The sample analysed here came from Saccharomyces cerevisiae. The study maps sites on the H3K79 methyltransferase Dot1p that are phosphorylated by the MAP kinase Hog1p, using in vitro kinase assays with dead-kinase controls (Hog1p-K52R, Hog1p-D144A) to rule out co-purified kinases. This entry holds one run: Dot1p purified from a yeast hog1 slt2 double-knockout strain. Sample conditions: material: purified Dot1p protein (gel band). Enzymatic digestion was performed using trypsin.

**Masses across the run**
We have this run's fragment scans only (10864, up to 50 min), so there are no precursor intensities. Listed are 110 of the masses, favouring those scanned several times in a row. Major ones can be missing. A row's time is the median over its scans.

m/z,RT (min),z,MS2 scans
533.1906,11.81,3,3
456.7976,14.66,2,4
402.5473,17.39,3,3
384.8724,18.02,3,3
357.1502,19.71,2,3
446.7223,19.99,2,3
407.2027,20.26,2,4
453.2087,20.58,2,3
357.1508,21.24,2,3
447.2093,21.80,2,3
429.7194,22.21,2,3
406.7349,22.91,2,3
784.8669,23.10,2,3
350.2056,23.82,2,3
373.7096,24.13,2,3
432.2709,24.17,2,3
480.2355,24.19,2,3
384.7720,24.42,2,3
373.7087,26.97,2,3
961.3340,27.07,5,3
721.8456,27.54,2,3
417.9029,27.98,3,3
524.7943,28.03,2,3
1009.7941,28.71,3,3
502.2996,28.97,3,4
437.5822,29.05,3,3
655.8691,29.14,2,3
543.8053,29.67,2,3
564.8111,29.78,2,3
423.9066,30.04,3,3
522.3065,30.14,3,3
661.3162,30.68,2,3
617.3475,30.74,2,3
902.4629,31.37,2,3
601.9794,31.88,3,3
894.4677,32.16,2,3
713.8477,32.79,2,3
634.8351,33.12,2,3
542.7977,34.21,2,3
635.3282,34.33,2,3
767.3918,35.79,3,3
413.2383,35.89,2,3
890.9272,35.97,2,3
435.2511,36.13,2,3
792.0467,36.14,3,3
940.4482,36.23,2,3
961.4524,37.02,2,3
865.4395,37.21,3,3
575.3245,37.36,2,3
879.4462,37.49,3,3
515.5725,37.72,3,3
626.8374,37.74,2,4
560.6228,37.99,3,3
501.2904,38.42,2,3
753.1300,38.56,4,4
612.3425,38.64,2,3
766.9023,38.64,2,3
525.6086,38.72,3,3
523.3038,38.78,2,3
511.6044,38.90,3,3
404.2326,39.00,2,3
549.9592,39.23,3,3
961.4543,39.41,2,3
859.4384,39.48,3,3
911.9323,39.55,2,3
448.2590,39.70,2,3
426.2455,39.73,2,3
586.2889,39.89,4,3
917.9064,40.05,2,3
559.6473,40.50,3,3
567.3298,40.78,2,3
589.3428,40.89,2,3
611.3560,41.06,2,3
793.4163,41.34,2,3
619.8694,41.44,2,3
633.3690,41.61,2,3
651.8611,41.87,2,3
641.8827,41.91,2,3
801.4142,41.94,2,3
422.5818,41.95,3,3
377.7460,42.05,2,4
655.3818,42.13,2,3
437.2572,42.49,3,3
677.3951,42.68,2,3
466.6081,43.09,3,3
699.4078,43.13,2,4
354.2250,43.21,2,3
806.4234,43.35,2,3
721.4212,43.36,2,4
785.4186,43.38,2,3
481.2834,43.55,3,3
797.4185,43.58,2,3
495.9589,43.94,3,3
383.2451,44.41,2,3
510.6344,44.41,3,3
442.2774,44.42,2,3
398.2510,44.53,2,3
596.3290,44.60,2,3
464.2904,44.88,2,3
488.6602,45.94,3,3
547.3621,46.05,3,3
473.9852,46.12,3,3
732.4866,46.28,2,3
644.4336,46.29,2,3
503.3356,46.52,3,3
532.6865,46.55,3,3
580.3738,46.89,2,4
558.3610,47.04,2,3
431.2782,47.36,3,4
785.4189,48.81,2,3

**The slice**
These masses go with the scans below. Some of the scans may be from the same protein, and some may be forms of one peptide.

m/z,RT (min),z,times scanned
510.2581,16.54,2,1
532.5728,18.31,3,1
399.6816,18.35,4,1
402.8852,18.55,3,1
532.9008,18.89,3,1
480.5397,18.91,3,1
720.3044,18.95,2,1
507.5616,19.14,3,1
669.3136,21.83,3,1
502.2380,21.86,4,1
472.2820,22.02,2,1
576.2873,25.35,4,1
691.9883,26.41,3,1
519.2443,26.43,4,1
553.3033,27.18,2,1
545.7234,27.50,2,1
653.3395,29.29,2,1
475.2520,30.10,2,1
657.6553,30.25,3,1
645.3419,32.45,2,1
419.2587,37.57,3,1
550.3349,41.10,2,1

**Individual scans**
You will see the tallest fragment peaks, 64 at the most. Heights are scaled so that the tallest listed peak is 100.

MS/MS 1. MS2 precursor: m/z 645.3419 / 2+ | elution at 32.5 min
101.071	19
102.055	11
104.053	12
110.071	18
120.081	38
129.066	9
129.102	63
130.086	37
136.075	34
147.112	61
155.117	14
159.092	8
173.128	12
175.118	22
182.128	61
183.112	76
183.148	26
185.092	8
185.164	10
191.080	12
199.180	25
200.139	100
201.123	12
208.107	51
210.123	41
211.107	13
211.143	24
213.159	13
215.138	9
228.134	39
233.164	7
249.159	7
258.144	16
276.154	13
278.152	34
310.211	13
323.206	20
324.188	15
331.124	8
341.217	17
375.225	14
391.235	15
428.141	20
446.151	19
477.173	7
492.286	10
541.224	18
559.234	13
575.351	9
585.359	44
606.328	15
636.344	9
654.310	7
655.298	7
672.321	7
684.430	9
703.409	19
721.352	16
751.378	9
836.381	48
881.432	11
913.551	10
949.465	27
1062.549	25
Candidate: QVLLDDNTLMK
Posterior probability: 99%
Competing matches: -
From: Uncharacterized protein YGR237C (YGR237C, P50089)
Peak labels: 101.071 = a1, 104.053 = imm. M, 129.102 = y1-H2O, 130.086 = y1-NH3, 147.112 = y1, 185.164 = internal VL-CO, 200.139 = a2, 210.123 = b2-H2O, 211.107 = b2-NH3, 213.159 = internal VL, 215.138 = internal TL, 228.134 = b2, 278.152 = y2, 323.206 = b3-H2O, 324.188 = b3-NH3, 331.124 = internal DNT, 341.217 = b3, 391.235 = y3, 446.151 = internal DDNT, 492.286 = y4, 606.328 = y5, 721.352 = y6, 836.381 = y7, 881.432 = b8-H2O, 949.465 = y8, 1062.549 = y9

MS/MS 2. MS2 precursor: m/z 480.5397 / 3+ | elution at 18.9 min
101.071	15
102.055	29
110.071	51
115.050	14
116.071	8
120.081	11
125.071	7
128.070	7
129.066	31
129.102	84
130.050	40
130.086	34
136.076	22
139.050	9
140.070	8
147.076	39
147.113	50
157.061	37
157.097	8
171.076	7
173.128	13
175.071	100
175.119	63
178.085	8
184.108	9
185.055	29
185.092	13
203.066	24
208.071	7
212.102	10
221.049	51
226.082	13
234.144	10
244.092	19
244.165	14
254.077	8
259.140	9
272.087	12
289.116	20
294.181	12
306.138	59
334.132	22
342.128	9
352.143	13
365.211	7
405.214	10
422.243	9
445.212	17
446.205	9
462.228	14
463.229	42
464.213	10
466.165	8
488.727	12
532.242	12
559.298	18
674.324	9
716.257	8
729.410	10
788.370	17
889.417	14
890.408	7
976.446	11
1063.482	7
Candidate: DSSSSSTNDHQFK
Posterior probability: 99%
Competing matches: -
From: Uncharacterized protein YGR237C (YGR237C, P50089)
Peak labels: 101.071 = imm. Q, 110.071 = imm. H, 120.081 = imm. F, 129.102 = y1-H2O, 130.086 = y1-NH3, 147.113 = y1, 175.071 = a2, 185.055 = b2-H2O, 203.066 = b2, 272.087 = b3-H2O, 294.181 = y2, 405.214 = y3-NH3, 422.243 = y3, 445.212 = y7++, 488.727 = y8++, 532.242 = y9++, 559.298 = y4, 674.324 = y5, 788.370 = y6, 889.417 = y7, 976.446 = y8, 1063.482 = y9

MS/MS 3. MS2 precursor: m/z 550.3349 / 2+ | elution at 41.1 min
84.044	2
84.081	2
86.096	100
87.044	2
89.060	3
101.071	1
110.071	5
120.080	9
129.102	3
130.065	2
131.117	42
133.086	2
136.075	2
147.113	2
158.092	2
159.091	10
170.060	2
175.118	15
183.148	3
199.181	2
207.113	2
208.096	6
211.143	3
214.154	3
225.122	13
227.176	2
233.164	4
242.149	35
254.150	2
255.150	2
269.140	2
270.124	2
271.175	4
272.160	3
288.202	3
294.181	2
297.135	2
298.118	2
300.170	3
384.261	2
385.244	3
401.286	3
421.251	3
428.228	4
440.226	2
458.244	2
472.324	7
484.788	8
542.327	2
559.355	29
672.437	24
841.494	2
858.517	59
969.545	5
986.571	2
Candidate: LQWLSALIR
Posterior probability: 99%
Competing matches: -
From: Uncharacterized protein YGR237C (YGR237C, P50089)
Peak labels: 84.044 = imm. Q-NH3, 86.096 = imm. L/I, 101.071 = imm. Q, 158.092 = y1-NH3, 159.091 = imm. W, 175.118 = y1, 199.181 = internal LI-CO, 214.154 = a2, 225.122 = b2-NH3, 227.176 = internal LI, 242.149 = b2, 254.150 = internal LSA-H2O, 271.175 = y2-NH3, 272.160 = internal LSA, 288.202 = y2, 300.170 = internal WL, 384.261 = y3-NH3, 385.244 = internal LSAL, 401.286 = y3, 421.251 = y7-NH3++, 428.228 = b3, 472.324 = y4, 484.788 = y8-H2O++, 542.327 = y5-NH3, 559.355 = y5, 672.437 = y6, 841.494 = y7-NH3, 858.517 = y7, 969.545 = y8-NH3, 986.571 = y8

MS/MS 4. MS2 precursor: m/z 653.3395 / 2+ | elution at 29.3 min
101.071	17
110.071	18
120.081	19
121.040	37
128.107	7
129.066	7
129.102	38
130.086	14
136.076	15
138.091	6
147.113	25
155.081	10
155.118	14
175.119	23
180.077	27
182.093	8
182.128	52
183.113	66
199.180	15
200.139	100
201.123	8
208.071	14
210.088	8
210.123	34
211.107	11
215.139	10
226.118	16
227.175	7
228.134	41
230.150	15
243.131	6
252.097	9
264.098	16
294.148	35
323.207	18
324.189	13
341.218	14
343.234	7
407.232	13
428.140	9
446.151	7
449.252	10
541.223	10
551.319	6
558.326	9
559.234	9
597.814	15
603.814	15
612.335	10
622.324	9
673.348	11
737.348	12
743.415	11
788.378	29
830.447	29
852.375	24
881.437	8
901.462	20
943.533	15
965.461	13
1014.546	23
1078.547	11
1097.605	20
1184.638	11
Compared with scan 1, the neutral mass is about 16.00 Da heavier. Recurring here: that scan's b2, b3 and y1. Shifted by that mass: that scan's y2 to 294.148, y3 to 407.232, y5 to 622.324, y6 to 737.348, y7 to 852.375.
Candidate: QVLLDDNTLM(ox)K
Posterior probability: 99%
Competing matches: -
From: Uncharacterized protein YGR237C (YGR237C, P50089)
Peak labels: 101.071 = a1, 129.102 = y1-H2O, 130.086 = y1-NH3, 147.113 = y1, 200.139 = a2, 210.123 = b2-H2O, 211.107 = b2-NH3, 228.134 = b2, 230.150 = y2-CH4SO, 294.148 = y2, 323.207 = b3-H2O, 324.189 = b3-NH3, 341.218 = b3, 343.234 = y3-CH4SO, 407.232 = y3, 446.151 = internal DDNT, 551.319 = b5-H2O, 558.326 = y5-CH4SO, 622.324 = y5, 673.348 = y6-CH4SO, 737.348 = y6, 788.378 = y7-CH4SO, 852.375 = y7, 881.437 = b8-H2O, 901.462 = y8-CH4SO, 965.461 = y8, 1014.546 = y9-CH4SO, 1078.547 = y9

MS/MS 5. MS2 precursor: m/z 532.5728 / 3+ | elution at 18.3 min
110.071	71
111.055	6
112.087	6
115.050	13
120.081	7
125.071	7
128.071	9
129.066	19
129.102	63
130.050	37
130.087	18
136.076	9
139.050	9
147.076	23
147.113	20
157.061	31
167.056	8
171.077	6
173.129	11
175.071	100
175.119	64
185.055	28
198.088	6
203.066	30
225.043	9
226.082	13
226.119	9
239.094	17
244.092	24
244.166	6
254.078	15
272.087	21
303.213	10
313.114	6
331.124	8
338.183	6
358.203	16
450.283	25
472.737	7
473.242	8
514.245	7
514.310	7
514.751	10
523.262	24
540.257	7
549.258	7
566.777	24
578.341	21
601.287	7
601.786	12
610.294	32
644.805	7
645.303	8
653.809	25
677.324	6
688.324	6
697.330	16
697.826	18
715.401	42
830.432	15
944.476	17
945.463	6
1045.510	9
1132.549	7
Compared with scan 2, this peptide measures about 156.10 Da heavier. Recurring here: scan 2's b2. Moved by the same mass: that scan's y1 to 303.213 (y2 here), y2 to 450.283 (y3 here), y3 to 578.341 (y4 here), y4 to 715.401 (y5 here), y5 to 830.432 (y6 here).
Candidate: DSSSSSTNDHQFKR
Posterior probability: 99%
Competing matches: -
From: Uncharacterized protein YGR237C (YGR237C, P50089)
Peak labels: 110.071 = imm. H, 112.087 = imm. R-NH3, 120.081 = imm. F, 175.071 = a2, 175.119 = y1, 185.055 = b2-H2O, 203.066 = b2, 272.087 = b3-H2O, 303.213 = y2, 313.114 = internal TND-H2O, 331.124 = internal TND, 358.203 = y5++, 450.283 = y3, 472.737 = y7++, 473.242 = y7++ isotope, 514.751 = y8-NH3++, 523.262 = y8++, 566.777 = y9++, 578.341 = y4, 601.287 = y10-H2O++, 601.786 = y10-NH3++, 610.294 = y10++, 644.805 = y11-H2O++, 645.303 = y11-NH3++, 653.809 = y11++, 688.324 = y12-H2O++, 697.330 = y12++, 697.826 = y12++ isotope, 715.401 = y5, 830.432 = y6, 944.476 = y7, 1045.510 = y8, 1132.549 = y9

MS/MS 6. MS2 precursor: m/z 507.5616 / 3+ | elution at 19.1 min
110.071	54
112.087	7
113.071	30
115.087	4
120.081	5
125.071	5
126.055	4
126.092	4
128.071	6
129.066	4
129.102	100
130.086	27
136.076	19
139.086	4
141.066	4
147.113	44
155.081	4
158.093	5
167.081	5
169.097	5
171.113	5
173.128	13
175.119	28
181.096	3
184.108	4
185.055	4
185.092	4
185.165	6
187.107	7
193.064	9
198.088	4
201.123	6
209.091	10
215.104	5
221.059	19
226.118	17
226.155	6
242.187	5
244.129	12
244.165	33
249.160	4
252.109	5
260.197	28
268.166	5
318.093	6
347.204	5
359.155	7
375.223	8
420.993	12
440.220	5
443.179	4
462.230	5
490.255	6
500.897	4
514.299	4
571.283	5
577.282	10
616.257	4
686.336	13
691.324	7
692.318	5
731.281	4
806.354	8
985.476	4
Candidate: VDKDEQDNSDDLK
Posterior probability: 99%
Competing matches: -
From: Uncharacterized protein YGR237C (YGR237C, P50089)
Peak labels: 129.102 = y1-H2O, 130.086 = y1-NH3, 147.113 = y1, 187.107 = a2, 215.104 = b2, 242.187 = y2-H2O, 260.197 = y2, 318.093 = internal SDD, 359.155 = internal DKD, 375.223 = y3, 490.255 = y4, 577.282 = y5, 691.324 = y6, 806.354 = y7

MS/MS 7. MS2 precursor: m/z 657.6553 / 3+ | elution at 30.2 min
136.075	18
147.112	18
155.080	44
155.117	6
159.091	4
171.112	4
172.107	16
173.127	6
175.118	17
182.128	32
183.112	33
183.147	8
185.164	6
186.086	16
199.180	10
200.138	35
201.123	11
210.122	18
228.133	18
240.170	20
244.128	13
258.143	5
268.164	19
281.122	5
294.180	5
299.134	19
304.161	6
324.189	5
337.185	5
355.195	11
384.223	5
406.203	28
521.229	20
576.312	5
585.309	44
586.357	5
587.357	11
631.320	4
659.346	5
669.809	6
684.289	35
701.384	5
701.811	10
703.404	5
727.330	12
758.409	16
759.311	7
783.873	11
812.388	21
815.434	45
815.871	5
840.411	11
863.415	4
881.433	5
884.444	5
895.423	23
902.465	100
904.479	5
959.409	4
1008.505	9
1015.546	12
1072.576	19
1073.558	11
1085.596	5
Against scan 4, the neutral mass is about 665.28 Da heavier. Shared peaks include that scan's b2. Shifted by that mass: that scan's y1 to 812.388 (y7 here), y2 to 959.409 (y8 here).
Candidate: QVLLDDNTLM(ox)KYDSSGR
Posterior probability: 99%
Competing matches: -
From: Uncharacterized protein YGR237C (YGR237C, P50089)
Peak labels: 136.075 = imm. Y, 175.118 = y1, 200.138 = a2, 210.122 = b2-H2O, 228.133 = b2, 324.189 = b3-NH3, 406.203 = y4, 521.229 = y5, 684.289 = y6, 701.811 = y12++, 783.873 = y14-CH4SO++, 812.388 = y7, 815.871 = y14++, 863.415 = y15-H2O++, 881.433 = b8-H2O, 895.423 = y8-CH4SO, 959.409 = y8, 1008.505 = y9-CH4SO

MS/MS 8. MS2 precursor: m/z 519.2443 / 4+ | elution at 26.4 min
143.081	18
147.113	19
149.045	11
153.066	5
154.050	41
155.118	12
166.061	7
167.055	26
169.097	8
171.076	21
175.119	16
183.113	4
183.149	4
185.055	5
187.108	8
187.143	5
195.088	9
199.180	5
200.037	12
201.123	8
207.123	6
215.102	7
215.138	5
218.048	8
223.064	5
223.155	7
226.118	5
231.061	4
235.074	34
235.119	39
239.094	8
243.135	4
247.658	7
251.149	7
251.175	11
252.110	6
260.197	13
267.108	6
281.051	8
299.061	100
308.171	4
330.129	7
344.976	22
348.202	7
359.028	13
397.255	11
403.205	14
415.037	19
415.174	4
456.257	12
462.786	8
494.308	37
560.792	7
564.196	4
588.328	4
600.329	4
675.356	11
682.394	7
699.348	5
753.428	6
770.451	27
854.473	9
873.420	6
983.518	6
Candidate: SM(ox)VDDIYNHETASTPHIK
Posterior probability: 99%
Competing matches: -
From: Uncharacterized protein YGR237C (YGR237C, P50089)
Peak labels: 147.113 = y1, 171.076 = b2-CH4SO, 235.074 = b2, 247.658 = y4++, 260.197 = y2, 330.129 = internal VDD, 348.202 = internal PHI, 397.255 = y3, 415.174 = internal YNH, 494.308 = y4, 560.792 = y10++, 564.196 = b5, 682.394 = y6, 699.348 = y12++, 753.428 = y7, 854.473 = y8, 983.518 = y9

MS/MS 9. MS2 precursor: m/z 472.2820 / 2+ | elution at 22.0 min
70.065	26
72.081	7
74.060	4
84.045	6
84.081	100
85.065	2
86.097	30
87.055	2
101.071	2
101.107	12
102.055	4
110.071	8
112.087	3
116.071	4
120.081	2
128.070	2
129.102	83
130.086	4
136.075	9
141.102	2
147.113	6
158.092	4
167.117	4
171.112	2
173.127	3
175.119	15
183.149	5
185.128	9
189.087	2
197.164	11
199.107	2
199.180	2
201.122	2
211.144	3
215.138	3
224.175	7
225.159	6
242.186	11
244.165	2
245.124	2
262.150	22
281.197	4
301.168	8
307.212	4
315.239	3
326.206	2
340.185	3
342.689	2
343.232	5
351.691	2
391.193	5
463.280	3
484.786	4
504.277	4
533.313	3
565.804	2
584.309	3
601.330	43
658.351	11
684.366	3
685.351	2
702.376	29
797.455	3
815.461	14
Candidate: KLTPIESR
Posterior probability: 99%
Competing matches: -
From: Uncharacterized protein YGR237C (YGR237C, P50089)
Peak labels: 70.065 = imm. P, 74.060 = imm. T, 84.045 = imm. E-H2O, 84.081 = imm. K-NH3, 86.097 = imm. L/I, 101.107 = a1, 102.055 = imm. E, 112.087 = imm. R-NH3, 158.092 = y1-NH3, 171.112 = internal TP-CO, 175.119 = y1, 183.149 = internal PI-CO, 199.107 = internal TP, 211.144 = internal PI, 215.138 = internal LT, 224.175 = b2-H2O, 225.159 = b2-NH3, 242.186 = b2, 245.124 = y2-NH3, 262.150 = y2, 301.168 = y5++, 315.239 = a3, 326.206 = b3-NH3, 340.185 = internal PIE, 342.689 = y6-H2O++, 343.232 = b3, 351.691 = y6++, 391.193 = y3, 463.280 = precursor-H2O++, 504.277 = y4, 601.330 = y5, 684.366 = y6-H2O, 685.351 = y6-NH3, 702.376 = y6, 797.455 = y7-H2O, 815.461 = y7

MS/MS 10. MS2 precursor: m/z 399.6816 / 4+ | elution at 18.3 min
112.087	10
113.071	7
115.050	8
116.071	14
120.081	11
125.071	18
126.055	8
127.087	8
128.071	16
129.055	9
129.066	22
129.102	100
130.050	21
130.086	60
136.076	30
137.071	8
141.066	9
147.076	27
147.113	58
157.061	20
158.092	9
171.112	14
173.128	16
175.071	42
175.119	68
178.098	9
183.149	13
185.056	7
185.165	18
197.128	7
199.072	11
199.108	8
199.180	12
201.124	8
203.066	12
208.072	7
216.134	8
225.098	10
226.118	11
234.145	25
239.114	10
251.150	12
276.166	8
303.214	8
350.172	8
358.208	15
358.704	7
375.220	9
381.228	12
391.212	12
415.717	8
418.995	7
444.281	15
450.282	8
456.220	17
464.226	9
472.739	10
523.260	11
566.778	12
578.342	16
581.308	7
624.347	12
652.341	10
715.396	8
The same neutral mass as scan 5, in a different charge state and at about the same time. Recurring here: scan 5's y2, y3, y4, y5, y5++, y7++, y8++ and y9++.
Candidate: DSSSSSTNDHQFKR
Posterior probability: 99%
Competing matches: -
From: Uncharacterized protein YGR237C (YGR237C, P50089)
Peak labels: 112.087 = imm. R-NH3, 120.081 = imm. F, 158.092 = y1-NH3, 175.071 = a2, 175.119 = y1, 185.056 = b2-H2O, 203.066 = b2, 303.214 = y2, 358.208 = y5++, 415.717 = y6++, 450.282 = y3, 464.226 = y7-NH3++, 472.739 = y7++, 523.260 = y8++, 566.778 = y9++, 578.342 = y4, 715.396 = y5

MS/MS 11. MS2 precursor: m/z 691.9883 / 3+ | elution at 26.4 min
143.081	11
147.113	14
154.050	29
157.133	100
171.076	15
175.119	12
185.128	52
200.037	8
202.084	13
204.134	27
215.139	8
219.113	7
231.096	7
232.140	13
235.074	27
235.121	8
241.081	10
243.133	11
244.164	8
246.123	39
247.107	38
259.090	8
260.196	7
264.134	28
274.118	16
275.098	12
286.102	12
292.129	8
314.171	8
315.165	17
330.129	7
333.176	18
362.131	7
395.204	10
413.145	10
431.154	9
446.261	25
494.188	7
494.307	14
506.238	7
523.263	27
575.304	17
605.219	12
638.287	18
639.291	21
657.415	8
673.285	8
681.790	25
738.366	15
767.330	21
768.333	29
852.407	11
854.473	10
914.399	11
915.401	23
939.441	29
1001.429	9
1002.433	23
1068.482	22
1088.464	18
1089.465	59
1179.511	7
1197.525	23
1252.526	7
Same neutral mass as scan 8, in a different charge state and at about the same time. The peaks in common include that scan's b2, y1, y2, y4 and y8.
Candidate: SM(ox)VDDIYNHETASTPHIK
Posterior probability: 90%
Competing matches: -
From: Uncharacterized protein YGR237C (YGR237C, P50089)
Peak labels: 147.113 = y1, 171.076 = b2-CH4SO, 235.074 = b2, 260.196 = y2, 431.154 = b4-H2O, 494.307 = y4, 854.473 = y8

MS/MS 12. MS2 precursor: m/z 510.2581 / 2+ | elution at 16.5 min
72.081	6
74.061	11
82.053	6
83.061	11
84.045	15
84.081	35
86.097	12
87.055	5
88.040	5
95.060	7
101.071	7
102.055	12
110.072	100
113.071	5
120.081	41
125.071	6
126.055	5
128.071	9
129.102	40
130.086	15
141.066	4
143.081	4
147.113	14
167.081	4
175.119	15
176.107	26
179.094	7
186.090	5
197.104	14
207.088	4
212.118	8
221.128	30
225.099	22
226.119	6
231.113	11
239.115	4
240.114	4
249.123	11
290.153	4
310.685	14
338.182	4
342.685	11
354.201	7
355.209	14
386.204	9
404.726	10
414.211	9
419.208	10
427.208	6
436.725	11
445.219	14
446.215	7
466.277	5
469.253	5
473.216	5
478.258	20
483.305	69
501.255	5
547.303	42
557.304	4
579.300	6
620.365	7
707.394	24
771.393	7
Candidate: FTSHPM(ox)RK
Posterior probability: 99%
Competing matches: -
From: Uncharacterized protein YGR237C (YGR237C, P50089)
Peak labels: 74.061 = imm. T, 84.081 = imm. K-NH3, 110.072 = imm. H, 120.081 = imm. F, 129.102 = y1-H2O, 130.086 = y1-NH3, 147.113 = y1, 221.128 = a2, 231.113 = b2-H2O, 249.123 = b2, 310.685 = y5-CH4SO++, 342.685 = y5++, 354.201 = y6-CH4SO++, 386.204 = y6++, 404.726 = y7-CH4SO++, 436.725 = y7++, 445.219 = a4, 473.216 = b4, 478.258 = precursor-CH4SO++, 483.305 = y4-CH4SO, 501.255 = precursor-H2O++, 547.303 = y4, 620.365 = y5-CH4SO, 707.394 = y6-CH4SO, 771.393 = y6

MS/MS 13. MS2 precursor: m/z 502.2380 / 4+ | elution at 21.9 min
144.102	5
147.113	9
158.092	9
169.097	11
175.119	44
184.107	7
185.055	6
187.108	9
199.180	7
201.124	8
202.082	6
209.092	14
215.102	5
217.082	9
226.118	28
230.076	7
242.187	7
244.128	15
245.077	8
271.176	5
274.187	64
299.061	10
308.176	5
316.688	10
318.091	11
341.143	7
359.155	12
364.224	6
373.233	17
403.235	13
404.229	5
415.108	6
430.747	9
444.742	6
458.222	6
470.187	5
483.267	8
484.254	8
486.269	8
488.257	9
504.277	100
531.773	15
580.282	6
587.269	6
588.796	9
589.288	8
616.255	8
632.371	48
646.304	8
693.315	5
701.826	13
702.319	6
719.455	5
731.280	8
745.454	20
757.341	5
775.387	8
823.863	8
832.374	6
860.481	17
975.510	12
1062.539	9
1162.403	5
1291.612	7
Against scan 6, the neutral mass is about 485.26 Da heavier. The peaks in common include scan 6's b2. Shifted by that mass: scan 6's y1 to 632.371 (y5 here), y2 to 745.454 (y6 here), y3 to 860.481 (y7 here), y4 to 975.510 (y8 here), y5 to 1062.539 (y9 here).
Candidate: VDKDEQDNSDDLKTEVR
Posterior probability: 99%
Competing matches: -
From: Uncharacterized protein YGR237C (YGR237C, P50089)
Peak labels: 158.092 = y1-NH3, 175.119 = y1, 187.108 = a2, 202.082 = internal NS, 215.102 = b2, 217.082 = internal DE-CO, 230.076 = internal DN, 242.187 = internal LK, 244.128 = y4-NH3++, 245.077 = internal DE, 274.187 = y2, 308.176 = y5-NH3++, 316.688 = y5++, 318.091 = internal SDD, 359.155 = internal DKD, 364.224 = y6-H2O++, 373.233 = y6++, 430.747 = y7++, 458.222 = b4, 486.269 = y4-H2O, 488.257 = y8++, 504.277 = y4, 531.773 = y9++, 580.282 = y10-NH3++, 587.269 = b5, 588.796 = y10++, 632.371 = y5, 646.304 = y11++, 701.826 = y12-NH3++, 745.454 = y6, 823.863 = y14-NH3++, 832.374 = y14++, 860.481 = y7, 975.510 = y8, 1062.539 = y9, 1291.612 = y11

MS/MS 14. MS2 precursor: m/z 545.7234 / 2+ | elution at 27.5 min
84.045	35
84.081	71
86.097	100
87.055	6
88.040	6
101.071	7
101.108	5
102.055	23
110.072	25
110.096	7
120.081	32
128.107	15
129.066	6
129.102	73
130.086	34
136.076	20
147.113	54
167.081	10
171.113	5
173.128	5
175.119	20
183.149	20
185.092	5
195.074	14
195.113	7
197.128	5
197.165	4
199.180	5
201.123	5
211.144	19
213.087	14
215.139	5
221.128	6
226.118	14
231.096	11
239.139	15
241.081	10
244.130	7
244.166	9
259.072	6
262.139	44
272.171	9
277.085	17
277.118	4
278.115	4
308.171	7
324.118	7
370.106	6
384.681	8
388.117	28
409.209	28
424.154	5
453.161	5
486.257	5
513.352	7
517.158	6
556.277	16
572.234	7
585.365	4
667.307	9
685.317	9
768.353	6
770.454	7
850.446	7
Candidate: EEM(ox)EFFDK
Posterior probability: 99%
Competing matches: -
From: Uncharacterized protein YGR237C (YGR237C, P50089)
Peak labels: 84.045 = imm. E-H2O, 84.081 = imm. K-NH3, 88.040 = imm. D, 101.108 = imm. K, 102.055 = a1, 120.081 = imm. F, 129.102 = y1-H2O, 130.086 = y1-NH3, 147.113 = y1, 231.096 = a2, 241.081 = b2-H2O, 244.130 = y2-H2O, 262.139 = y2, 388.117 = b3-H2O, 409.209 = y3, 424.154 = internal M(ox)EF, 517.158 = b4-H2O, 556.277 = y4, 667.307 = y5-H2O, 685.317 = y5, 768.353 = y6-CH4SO

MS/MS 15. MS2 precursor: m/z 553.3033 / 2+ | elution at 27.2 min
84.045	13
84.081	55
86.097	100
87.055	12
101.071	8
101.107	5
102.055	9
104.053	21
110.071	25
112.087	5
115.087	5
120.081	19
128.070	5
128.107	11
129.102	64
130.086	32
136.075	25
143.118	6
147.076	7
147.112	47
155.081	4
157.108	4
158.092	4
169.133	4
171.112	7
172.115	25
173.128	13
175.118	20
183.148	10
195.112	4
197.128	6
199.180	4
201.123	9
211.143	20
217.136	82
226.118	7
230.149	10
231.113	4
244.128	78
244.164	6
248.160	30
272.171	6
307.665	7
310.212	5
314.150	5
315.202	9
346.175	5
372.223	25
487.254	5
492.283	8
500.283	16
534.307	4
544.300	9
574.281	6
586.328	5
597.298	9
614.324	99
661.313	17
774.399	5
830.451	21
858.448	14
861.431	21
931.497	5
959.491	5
Candidate: RTLENPFTK
Posterior probability: 98%
Competing matches: -
From: Uncharacterized protein YGR237C (YGR237C, P50089)
Peak labels: 84.045 = imm. E-H2O, 84.081 = imm. K-NH3, 86.097 = imm. L/I, 87.055 = imm. N, 101.107 = imm. K, 102.055 = imm. E, 112.087 = imm. R-NH3, 120.081 = imm. F, 129.102 = y1-H2O, 130.086 = y1-NH3, 147.112 = y1, 230.149 = y2-H2O, 248.160 = y2, 307.665 = b5++, 346.175 = internal PFT, 492.283 = y4, 500.283 = b4, 544.300 = precursor-H2O++, 586.328 = a5, 597.298 = b5-NH3, 614.324 = b5, 830.451 = a7, 858.448 = b7, 931.497 = y8-H2O, 959.491 = b8
Further peaks fit a co-eluting peptide: MISISSDGPAK [z=2] - 315.202 = y3, 372.223 = y4, 574.281 = y6, 661.313 = y7, 774.399 = y8, 861.431 = y9

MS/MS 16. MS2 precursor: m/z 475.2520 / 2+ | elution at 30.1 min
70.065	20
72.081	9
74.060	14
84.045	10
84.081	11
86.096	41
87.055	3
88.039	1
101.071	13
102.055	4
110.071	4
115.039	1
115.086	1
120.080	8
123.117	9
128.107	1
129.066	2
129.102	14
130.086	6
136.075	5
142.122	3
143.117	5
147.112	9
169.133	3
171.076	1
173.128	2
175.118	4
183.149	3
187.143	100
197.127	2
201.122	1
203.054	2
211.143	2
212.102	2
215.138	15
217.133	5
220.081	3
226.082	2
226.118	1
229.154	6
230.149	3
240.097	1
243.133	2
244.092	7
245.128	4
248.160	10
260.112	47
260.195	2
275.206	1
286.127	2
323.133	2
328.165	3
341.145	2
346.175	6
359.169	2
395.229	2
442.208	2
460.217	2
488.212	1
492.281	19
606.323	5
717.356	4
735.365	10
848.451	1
Relative to scan 15, this peptide measures about 156.10 Da lighter. Shared peaks include scan 15's y1, y2 and y4.
Candidate: TLENPFTK
Posterior probability: 99%
Competing matches: -
From: Uncharacterized protein YGR237C (YGR237C, P50089)
Peak labels: 70.065 = imm. P, 74.060 = a1, 84.045 = imm. E-H2O, 84.081 = imm. K-NH3, 86.096 = imm. L/I, 87.055 = imm. N, 102.055 = imm. E, 120.080 = imm. F, 129.102 = y1-H2O, 130.086 = y1-NH3, 147.112 = y1, 187.143 = a2, 197.127 = b2-H2O, 212.102 = internal NP, 215.138 = b2, 217.133 = internal PF-CO, 226.082 = internal EN-H2O, 230.149 = y2-H2O, 243.133 = internal LE, 244.092 = internal EN, 245.128 = internal PF, 248.160 = y2, 323.133 = internal ENP-H2O, 328.165 = internal PFT-H2O, 341.145 = internal ENP, 346.175 = internal PFT, 359.169 = internal NPF, 395.229 = y3, 460.217 = internal NPFT, 488.212 = internal ENPF, 492.281 = y4, 606.323 = y5, 717.356 = y6-H2O, 735.365 = y6, 848.451 = y7

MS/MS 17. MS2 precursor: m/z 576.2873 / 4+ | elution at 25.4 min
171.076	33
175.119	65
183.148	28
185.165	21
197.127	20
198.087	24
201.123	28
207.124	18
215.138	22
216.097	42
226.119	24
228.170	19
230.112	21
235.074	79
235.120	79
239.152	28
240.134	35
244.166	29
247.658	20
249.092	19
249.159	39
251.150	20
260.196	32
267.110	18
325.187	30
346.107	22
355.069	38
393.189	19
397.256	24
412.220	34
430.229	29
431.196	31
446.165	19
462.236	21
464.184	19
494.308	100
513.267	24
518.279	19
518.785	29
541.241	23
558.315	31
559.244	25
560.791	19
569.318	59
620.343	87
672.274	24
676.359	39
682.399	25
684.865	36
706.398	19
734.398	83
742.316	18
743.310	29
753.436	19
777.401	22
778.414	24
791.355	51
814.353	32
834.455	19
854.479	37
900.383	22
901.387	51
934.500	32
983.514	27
Candidate: VKSM(ox)VDDIYNHETASTPHIK picked at isotope +1
Posterior probability: 98%
Competing matches: -
From: Uncharacterized protein YGR237C (YGR237C, P50089)
Peak labels: 228.170 = b2, 247.658 = y4++, 260.196 = y2, 397.256 = y3, 462.236 = b4, 494.308 = y4, 560.791 = y10++, 791.355 = b7, 854.479 = y8, 983.514 = y9

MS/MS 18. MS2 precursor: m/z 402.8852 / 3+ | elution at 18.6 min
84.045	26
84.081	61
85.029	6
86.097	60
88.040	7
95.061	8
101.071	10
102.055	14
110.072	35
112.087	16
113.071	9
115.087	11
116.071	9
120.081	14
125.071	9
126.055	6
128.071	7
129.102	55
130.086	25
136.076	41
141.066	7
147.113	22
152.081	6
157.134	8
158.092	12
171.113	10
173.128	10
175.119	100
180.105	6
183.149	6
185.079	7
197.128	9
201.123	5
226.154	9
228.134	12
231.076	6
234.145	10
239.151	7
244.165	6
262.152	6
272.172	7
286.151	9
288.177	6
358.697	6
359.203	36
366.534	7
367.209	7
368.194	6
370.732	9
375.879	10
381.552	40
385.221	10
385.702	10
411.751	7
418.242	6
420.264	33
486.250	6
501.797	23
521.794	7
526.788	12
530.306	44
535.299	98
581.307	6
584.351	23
Candidate: M(ox)GYVRPKPSR
Posterior probability: 99%
Competing matches: -
From: Uncharacterized protein YGR237C (YGR237C, P50089)
Peak labels: 84.081 = imm. K-NH3, 112.087 = imm. R-NH3, 136.076 = imm. Y, 141.066 = b2-CH4SO, 158.092 = y1-NH3, 175.119 = y1, 180.105 = y3++, 262.152 = y2, 359.203 = y3, 370.732 = y6++, 381.552 = precursor-CH4SO+++, 411.751 = y7-NH3++, 420.264 = y7++, 501.797 = y8++, 521.794 = y9-NH3++, 530.306 = y9++, 584.351 = y5

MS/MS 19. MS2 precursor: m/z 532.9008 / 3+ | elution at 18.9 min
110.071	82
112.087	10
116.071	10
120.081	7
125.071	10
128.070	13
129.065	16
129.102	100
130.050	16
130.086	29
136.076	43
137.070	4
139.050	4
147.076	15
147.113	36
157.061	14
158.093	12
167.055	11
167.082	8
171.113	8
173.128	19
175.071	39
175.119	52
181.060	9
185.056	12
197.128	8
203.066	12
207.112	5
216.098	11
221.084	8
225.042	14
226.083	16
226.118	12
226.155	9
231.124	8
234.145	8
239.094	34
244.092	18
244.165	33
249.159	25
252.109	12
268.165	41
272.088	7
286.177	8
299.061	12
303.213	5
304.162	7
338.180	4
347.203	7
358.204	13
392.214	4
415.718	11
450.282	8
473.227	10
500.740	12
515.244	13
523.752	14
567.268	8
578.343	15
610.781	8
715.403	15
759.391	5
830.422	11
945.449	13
Compared with scan 10, this peptide measures about 0.98 Da heavier. Recurring here: scan 10's b2, y1, y2, y3, y4, y5, y5++ and y6++. Shifted by that mass, divided by the ion's charge: that scan's y7++ to 473.227, y8++ to 523.752, y9++ to 567.268.
Candidate: DSSSSSTN(deam)DHQFKR
Posterior probability: 99%
Competing matches: -
From: Uncharacterized protein YGR237C (YGR237C, P50089)
Peak labels: 110.071 = imm. H, 112.087 = imm. R-NH3, 120.081 = imm. F, 158.093 = y1-NH3, 175.071 = a2, 175.119 = y1, 185.056 = b2-H2O, 203.066 = b2, 272.088 = b3-H2O, 303.213 = y2, 358.204 = y5++, 415.718 = y6++, 450.282 = y3, 473.227 = y7++, 515.244 = y8-NH3++, 523.752 = y8++, 567.268 = y9++, 578.343 = y4, 610.781 = y10++, 715.403 = y5, 830.422 = y6, 945.449 = y7

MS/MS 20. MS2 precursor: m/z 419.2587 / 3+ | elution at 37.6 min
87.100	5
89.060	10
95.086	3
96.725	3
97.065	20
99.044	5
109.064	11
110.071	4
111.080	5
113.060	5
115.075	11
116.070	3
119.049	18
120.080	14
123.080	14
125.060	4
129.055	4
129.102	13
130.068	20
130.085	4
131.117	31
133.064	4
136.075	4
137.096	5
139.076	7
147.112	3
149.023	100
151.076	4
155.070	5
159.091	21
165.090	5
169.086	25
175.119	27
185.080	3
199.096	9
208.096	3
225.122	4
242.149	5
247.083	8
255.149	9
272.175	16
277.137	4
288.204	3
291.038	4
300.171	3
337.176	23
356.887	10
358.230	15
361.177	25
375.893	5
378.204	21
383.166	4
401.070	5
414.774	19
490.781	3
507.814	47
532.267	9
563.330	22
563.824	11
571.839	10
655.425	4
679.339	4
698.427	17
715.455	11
Relative to scan 3, the neutral mass is about 156.10 Da heavier. Shared peaks include scan 3's b2 and y1. Shifted by that mass: scan 3's y5 to 715.455 (y6 here).
Candidate: LQWLSALIRR
Posterior probability: 90%
Competing matches: -
From: Uncharacterized protein YGR237C (YGR237C, P50089)
Peak labels: 159.091 = imm. W, 175.119 = y1, 225.122 = b2-NH3, 242.149 = b2, 358.230 = y6++, 414.774 = y7++, 507.814 = y8++, 563.330 = y9-NH3++, 571.839 = y9++, 698.427 = y6-NH3, 715.455 = y6

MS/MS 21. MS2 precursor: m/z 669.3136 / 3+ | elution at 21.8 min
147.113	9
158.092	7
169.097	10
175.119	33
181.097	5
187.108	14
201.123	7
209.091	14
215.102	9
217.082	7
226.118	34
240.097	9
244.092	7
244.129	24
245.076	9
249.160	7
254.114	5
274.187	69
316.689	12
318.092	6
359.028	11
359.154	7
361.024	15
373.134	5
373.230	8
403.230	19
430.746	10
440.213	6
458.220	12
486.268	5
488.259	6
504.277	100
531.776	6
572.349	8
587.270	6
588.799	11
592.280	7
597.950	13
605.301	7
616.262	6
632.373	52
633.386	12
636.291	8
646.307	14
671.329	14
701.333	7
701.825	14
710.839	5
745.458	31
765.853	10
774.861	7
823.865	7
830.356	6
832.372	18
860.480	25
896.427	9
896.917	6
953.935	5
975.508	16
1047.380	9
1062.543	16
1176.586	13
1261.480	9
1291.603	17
The same neutral mass as scan 13, in a different charge state and at about the same time. The peaks in common include that scan's y8, y8++, y9, y9++, y10++, y11, y11++ and y14++.
Candidate: VDKDEQDNSDDLKTEVR
Posterior probability: 99%
Competing matches: -
From: Uncharacterized protein YGR237C (YGR237C, P50089)
Peak labels: 158.092 = y1-NH3, 175.119 = y1, 187.108 = a2, 215.102 = b2, 217.082 = internal DE-CO, 244.092 = internal QD, 244.129 = y4-NH3++, 245.076 = internal DE, 274.187 = y2, 316.689 = y5++, 318.092 = internal SDD, 359.154 = internal DKD, 373.134 = internal DEQ, 373.230 = y6++, 403.230 = y3, 430.746 = y7++, 440.213 = b4-H2O, 458.220 = b4, 486.268 = y4-H2O, 488.259 = y8++, 504.277 = y4, 531.776 = y9++, 587.270 = b5, 588.799 = y10++, 597.950 = y15+++, 632.373 = y5, 636.291 = y16+++, 646.307 = y11++, 701.333 = y12-H2O++, 701.825 = y12-NH3++, 745.458 = y6, 765.853 = y13-H2O++, 774.861 = y13++, 823.865 = y14-NH3++, 830.356 = b7, 832.372 = y14++, 860.480 = y7, 896.427 = y15++, 953.935 = y16++, 975.508 = y8, 1062.543 = y9, 1176.586 = y10, 1261.480 = b11, 1291.603 = y11

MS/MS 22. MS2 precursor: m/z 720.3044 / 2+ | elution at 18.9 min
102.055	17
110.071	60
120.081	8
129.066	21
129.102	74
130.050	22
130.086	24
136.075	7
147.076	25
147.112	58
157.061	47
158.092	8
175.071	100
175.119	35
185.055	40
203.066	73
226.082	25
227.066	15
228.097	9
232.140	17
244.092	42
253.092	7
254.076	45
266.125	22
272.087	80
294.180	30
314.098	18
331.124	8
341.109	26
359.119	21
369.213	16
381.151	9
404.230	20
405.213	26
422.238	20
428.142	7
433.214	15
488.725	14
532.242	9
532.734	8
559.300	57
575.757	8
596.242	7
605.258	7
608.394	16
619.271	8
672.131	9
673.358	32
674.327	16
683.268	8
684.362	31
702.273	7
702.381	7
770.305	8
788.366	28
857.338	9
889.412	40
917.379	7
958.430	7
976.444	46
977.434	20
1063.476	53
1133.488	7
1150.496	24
Same neutral mass as scan 2, in a different charge state and at about the same time. The peaks in common include that scan's y4, y5, y6, y7, y8, y8++, y9 and y9++.
Candidate: DSSSSSTNDHQFK
Posterior probability: 99%
Competing matches: -
From: Uncharacterized protein YGR237C (YGR237C, P50089)
Peak labels: 110.071 = imm. H, 120.081 = imm. F, 129.102 = y1-H2O, 130.086 = y1-NH3, 147.112 = y1, 175.071 = a2, 185.055 = b2-H2O, 203.066 = b2, 253.092 = internal DH, 266.125 = internal HQ, 272.087 = b3-H2O, 294.180 = y2, 331.124 = internal TND, 359.119 = b4-H2O, 381.151 = internal DHQ, 404.230 = y3-H2O, 405.213 = y3-NH3, 422.238 = y3, 488.725 = y8++, 532.242 = y9++, 559.300 = y4, 575.757 = y10++, 619.271 = y11++, 674.327 = y5, 788.366 = y6, 889.412 = y7, 958.430 = y8-H2O, 976.444 = y8, 1063.476 = y9, 1133.488 = y10-NH3

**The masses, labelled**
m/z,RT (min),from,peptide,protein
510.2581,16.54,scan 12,FTSHPM(ox)RK,YGR237C
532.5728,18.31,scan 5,DSSSSSTNDHQFKR,YGR237C
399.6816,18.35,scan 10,DSSSSSTNDHQFKR,YGR237C
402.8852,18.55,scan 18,M(ox)GYVRPKPSR,YGR237C
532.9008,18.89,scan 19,DSSSSSTN(deam)DHQFKR,YGR237C
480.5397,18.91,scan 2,DSSSSSTNDHQFK,YGR237C
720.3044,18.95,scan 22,DSSSSSTNDHQFK,YGR237C
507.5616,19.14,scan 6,VDKDEQDNSDDLK,YGR237C
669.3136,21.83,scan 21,VDKDEQDNSDDLKTEVR,YGR237C
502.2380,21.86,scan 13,VDKDEQDNSDDLKTEVR,YGR237C
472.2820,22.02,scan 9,KLTPIESR,YGR237C
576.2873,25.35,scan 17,VKSM(ox)VDDIYNHETASTPHIK picked at isotope +1,YGR237C
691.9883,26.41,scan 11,SM(ox)VDDIYNHETASTPHIK,YGR237C
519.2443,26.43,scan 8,SM(ox)VDDIYNHETASTPHIK,YGR237C
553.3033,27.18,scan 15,RTLENPFTK,YGR237C
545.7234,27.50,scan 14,EEM(ox)EFFDK,YGR237C
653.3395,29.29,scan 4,QVLLDDNTLM(ox)K,YGR237C
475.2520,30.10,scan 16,TLENPFTK,YGR237C
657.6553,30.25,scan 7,QVLLDDNTLM(ox)KYDSSGR,YGR237C
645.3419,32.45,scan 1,QVLLDDNTLMK,YGR237C
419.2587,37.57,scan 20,LQWLSALIRR,YGR237C
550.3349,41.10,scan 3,LQWLSALIR,YGR237C

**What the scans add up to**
- Scans 1, 2, 3, 4, 5, 6, 7, 8, 9, 10, 11, 12, 13, 14, 15, 16, 17, 18, 19, 20, 21 and 22: 16 peptides of Uncharacterized protein YGR237C (YGR237C, P50089). These scans cover residues 531-547, 552-569, 601-643, 665-684, 698-705 and 754-767 of its 785 residues.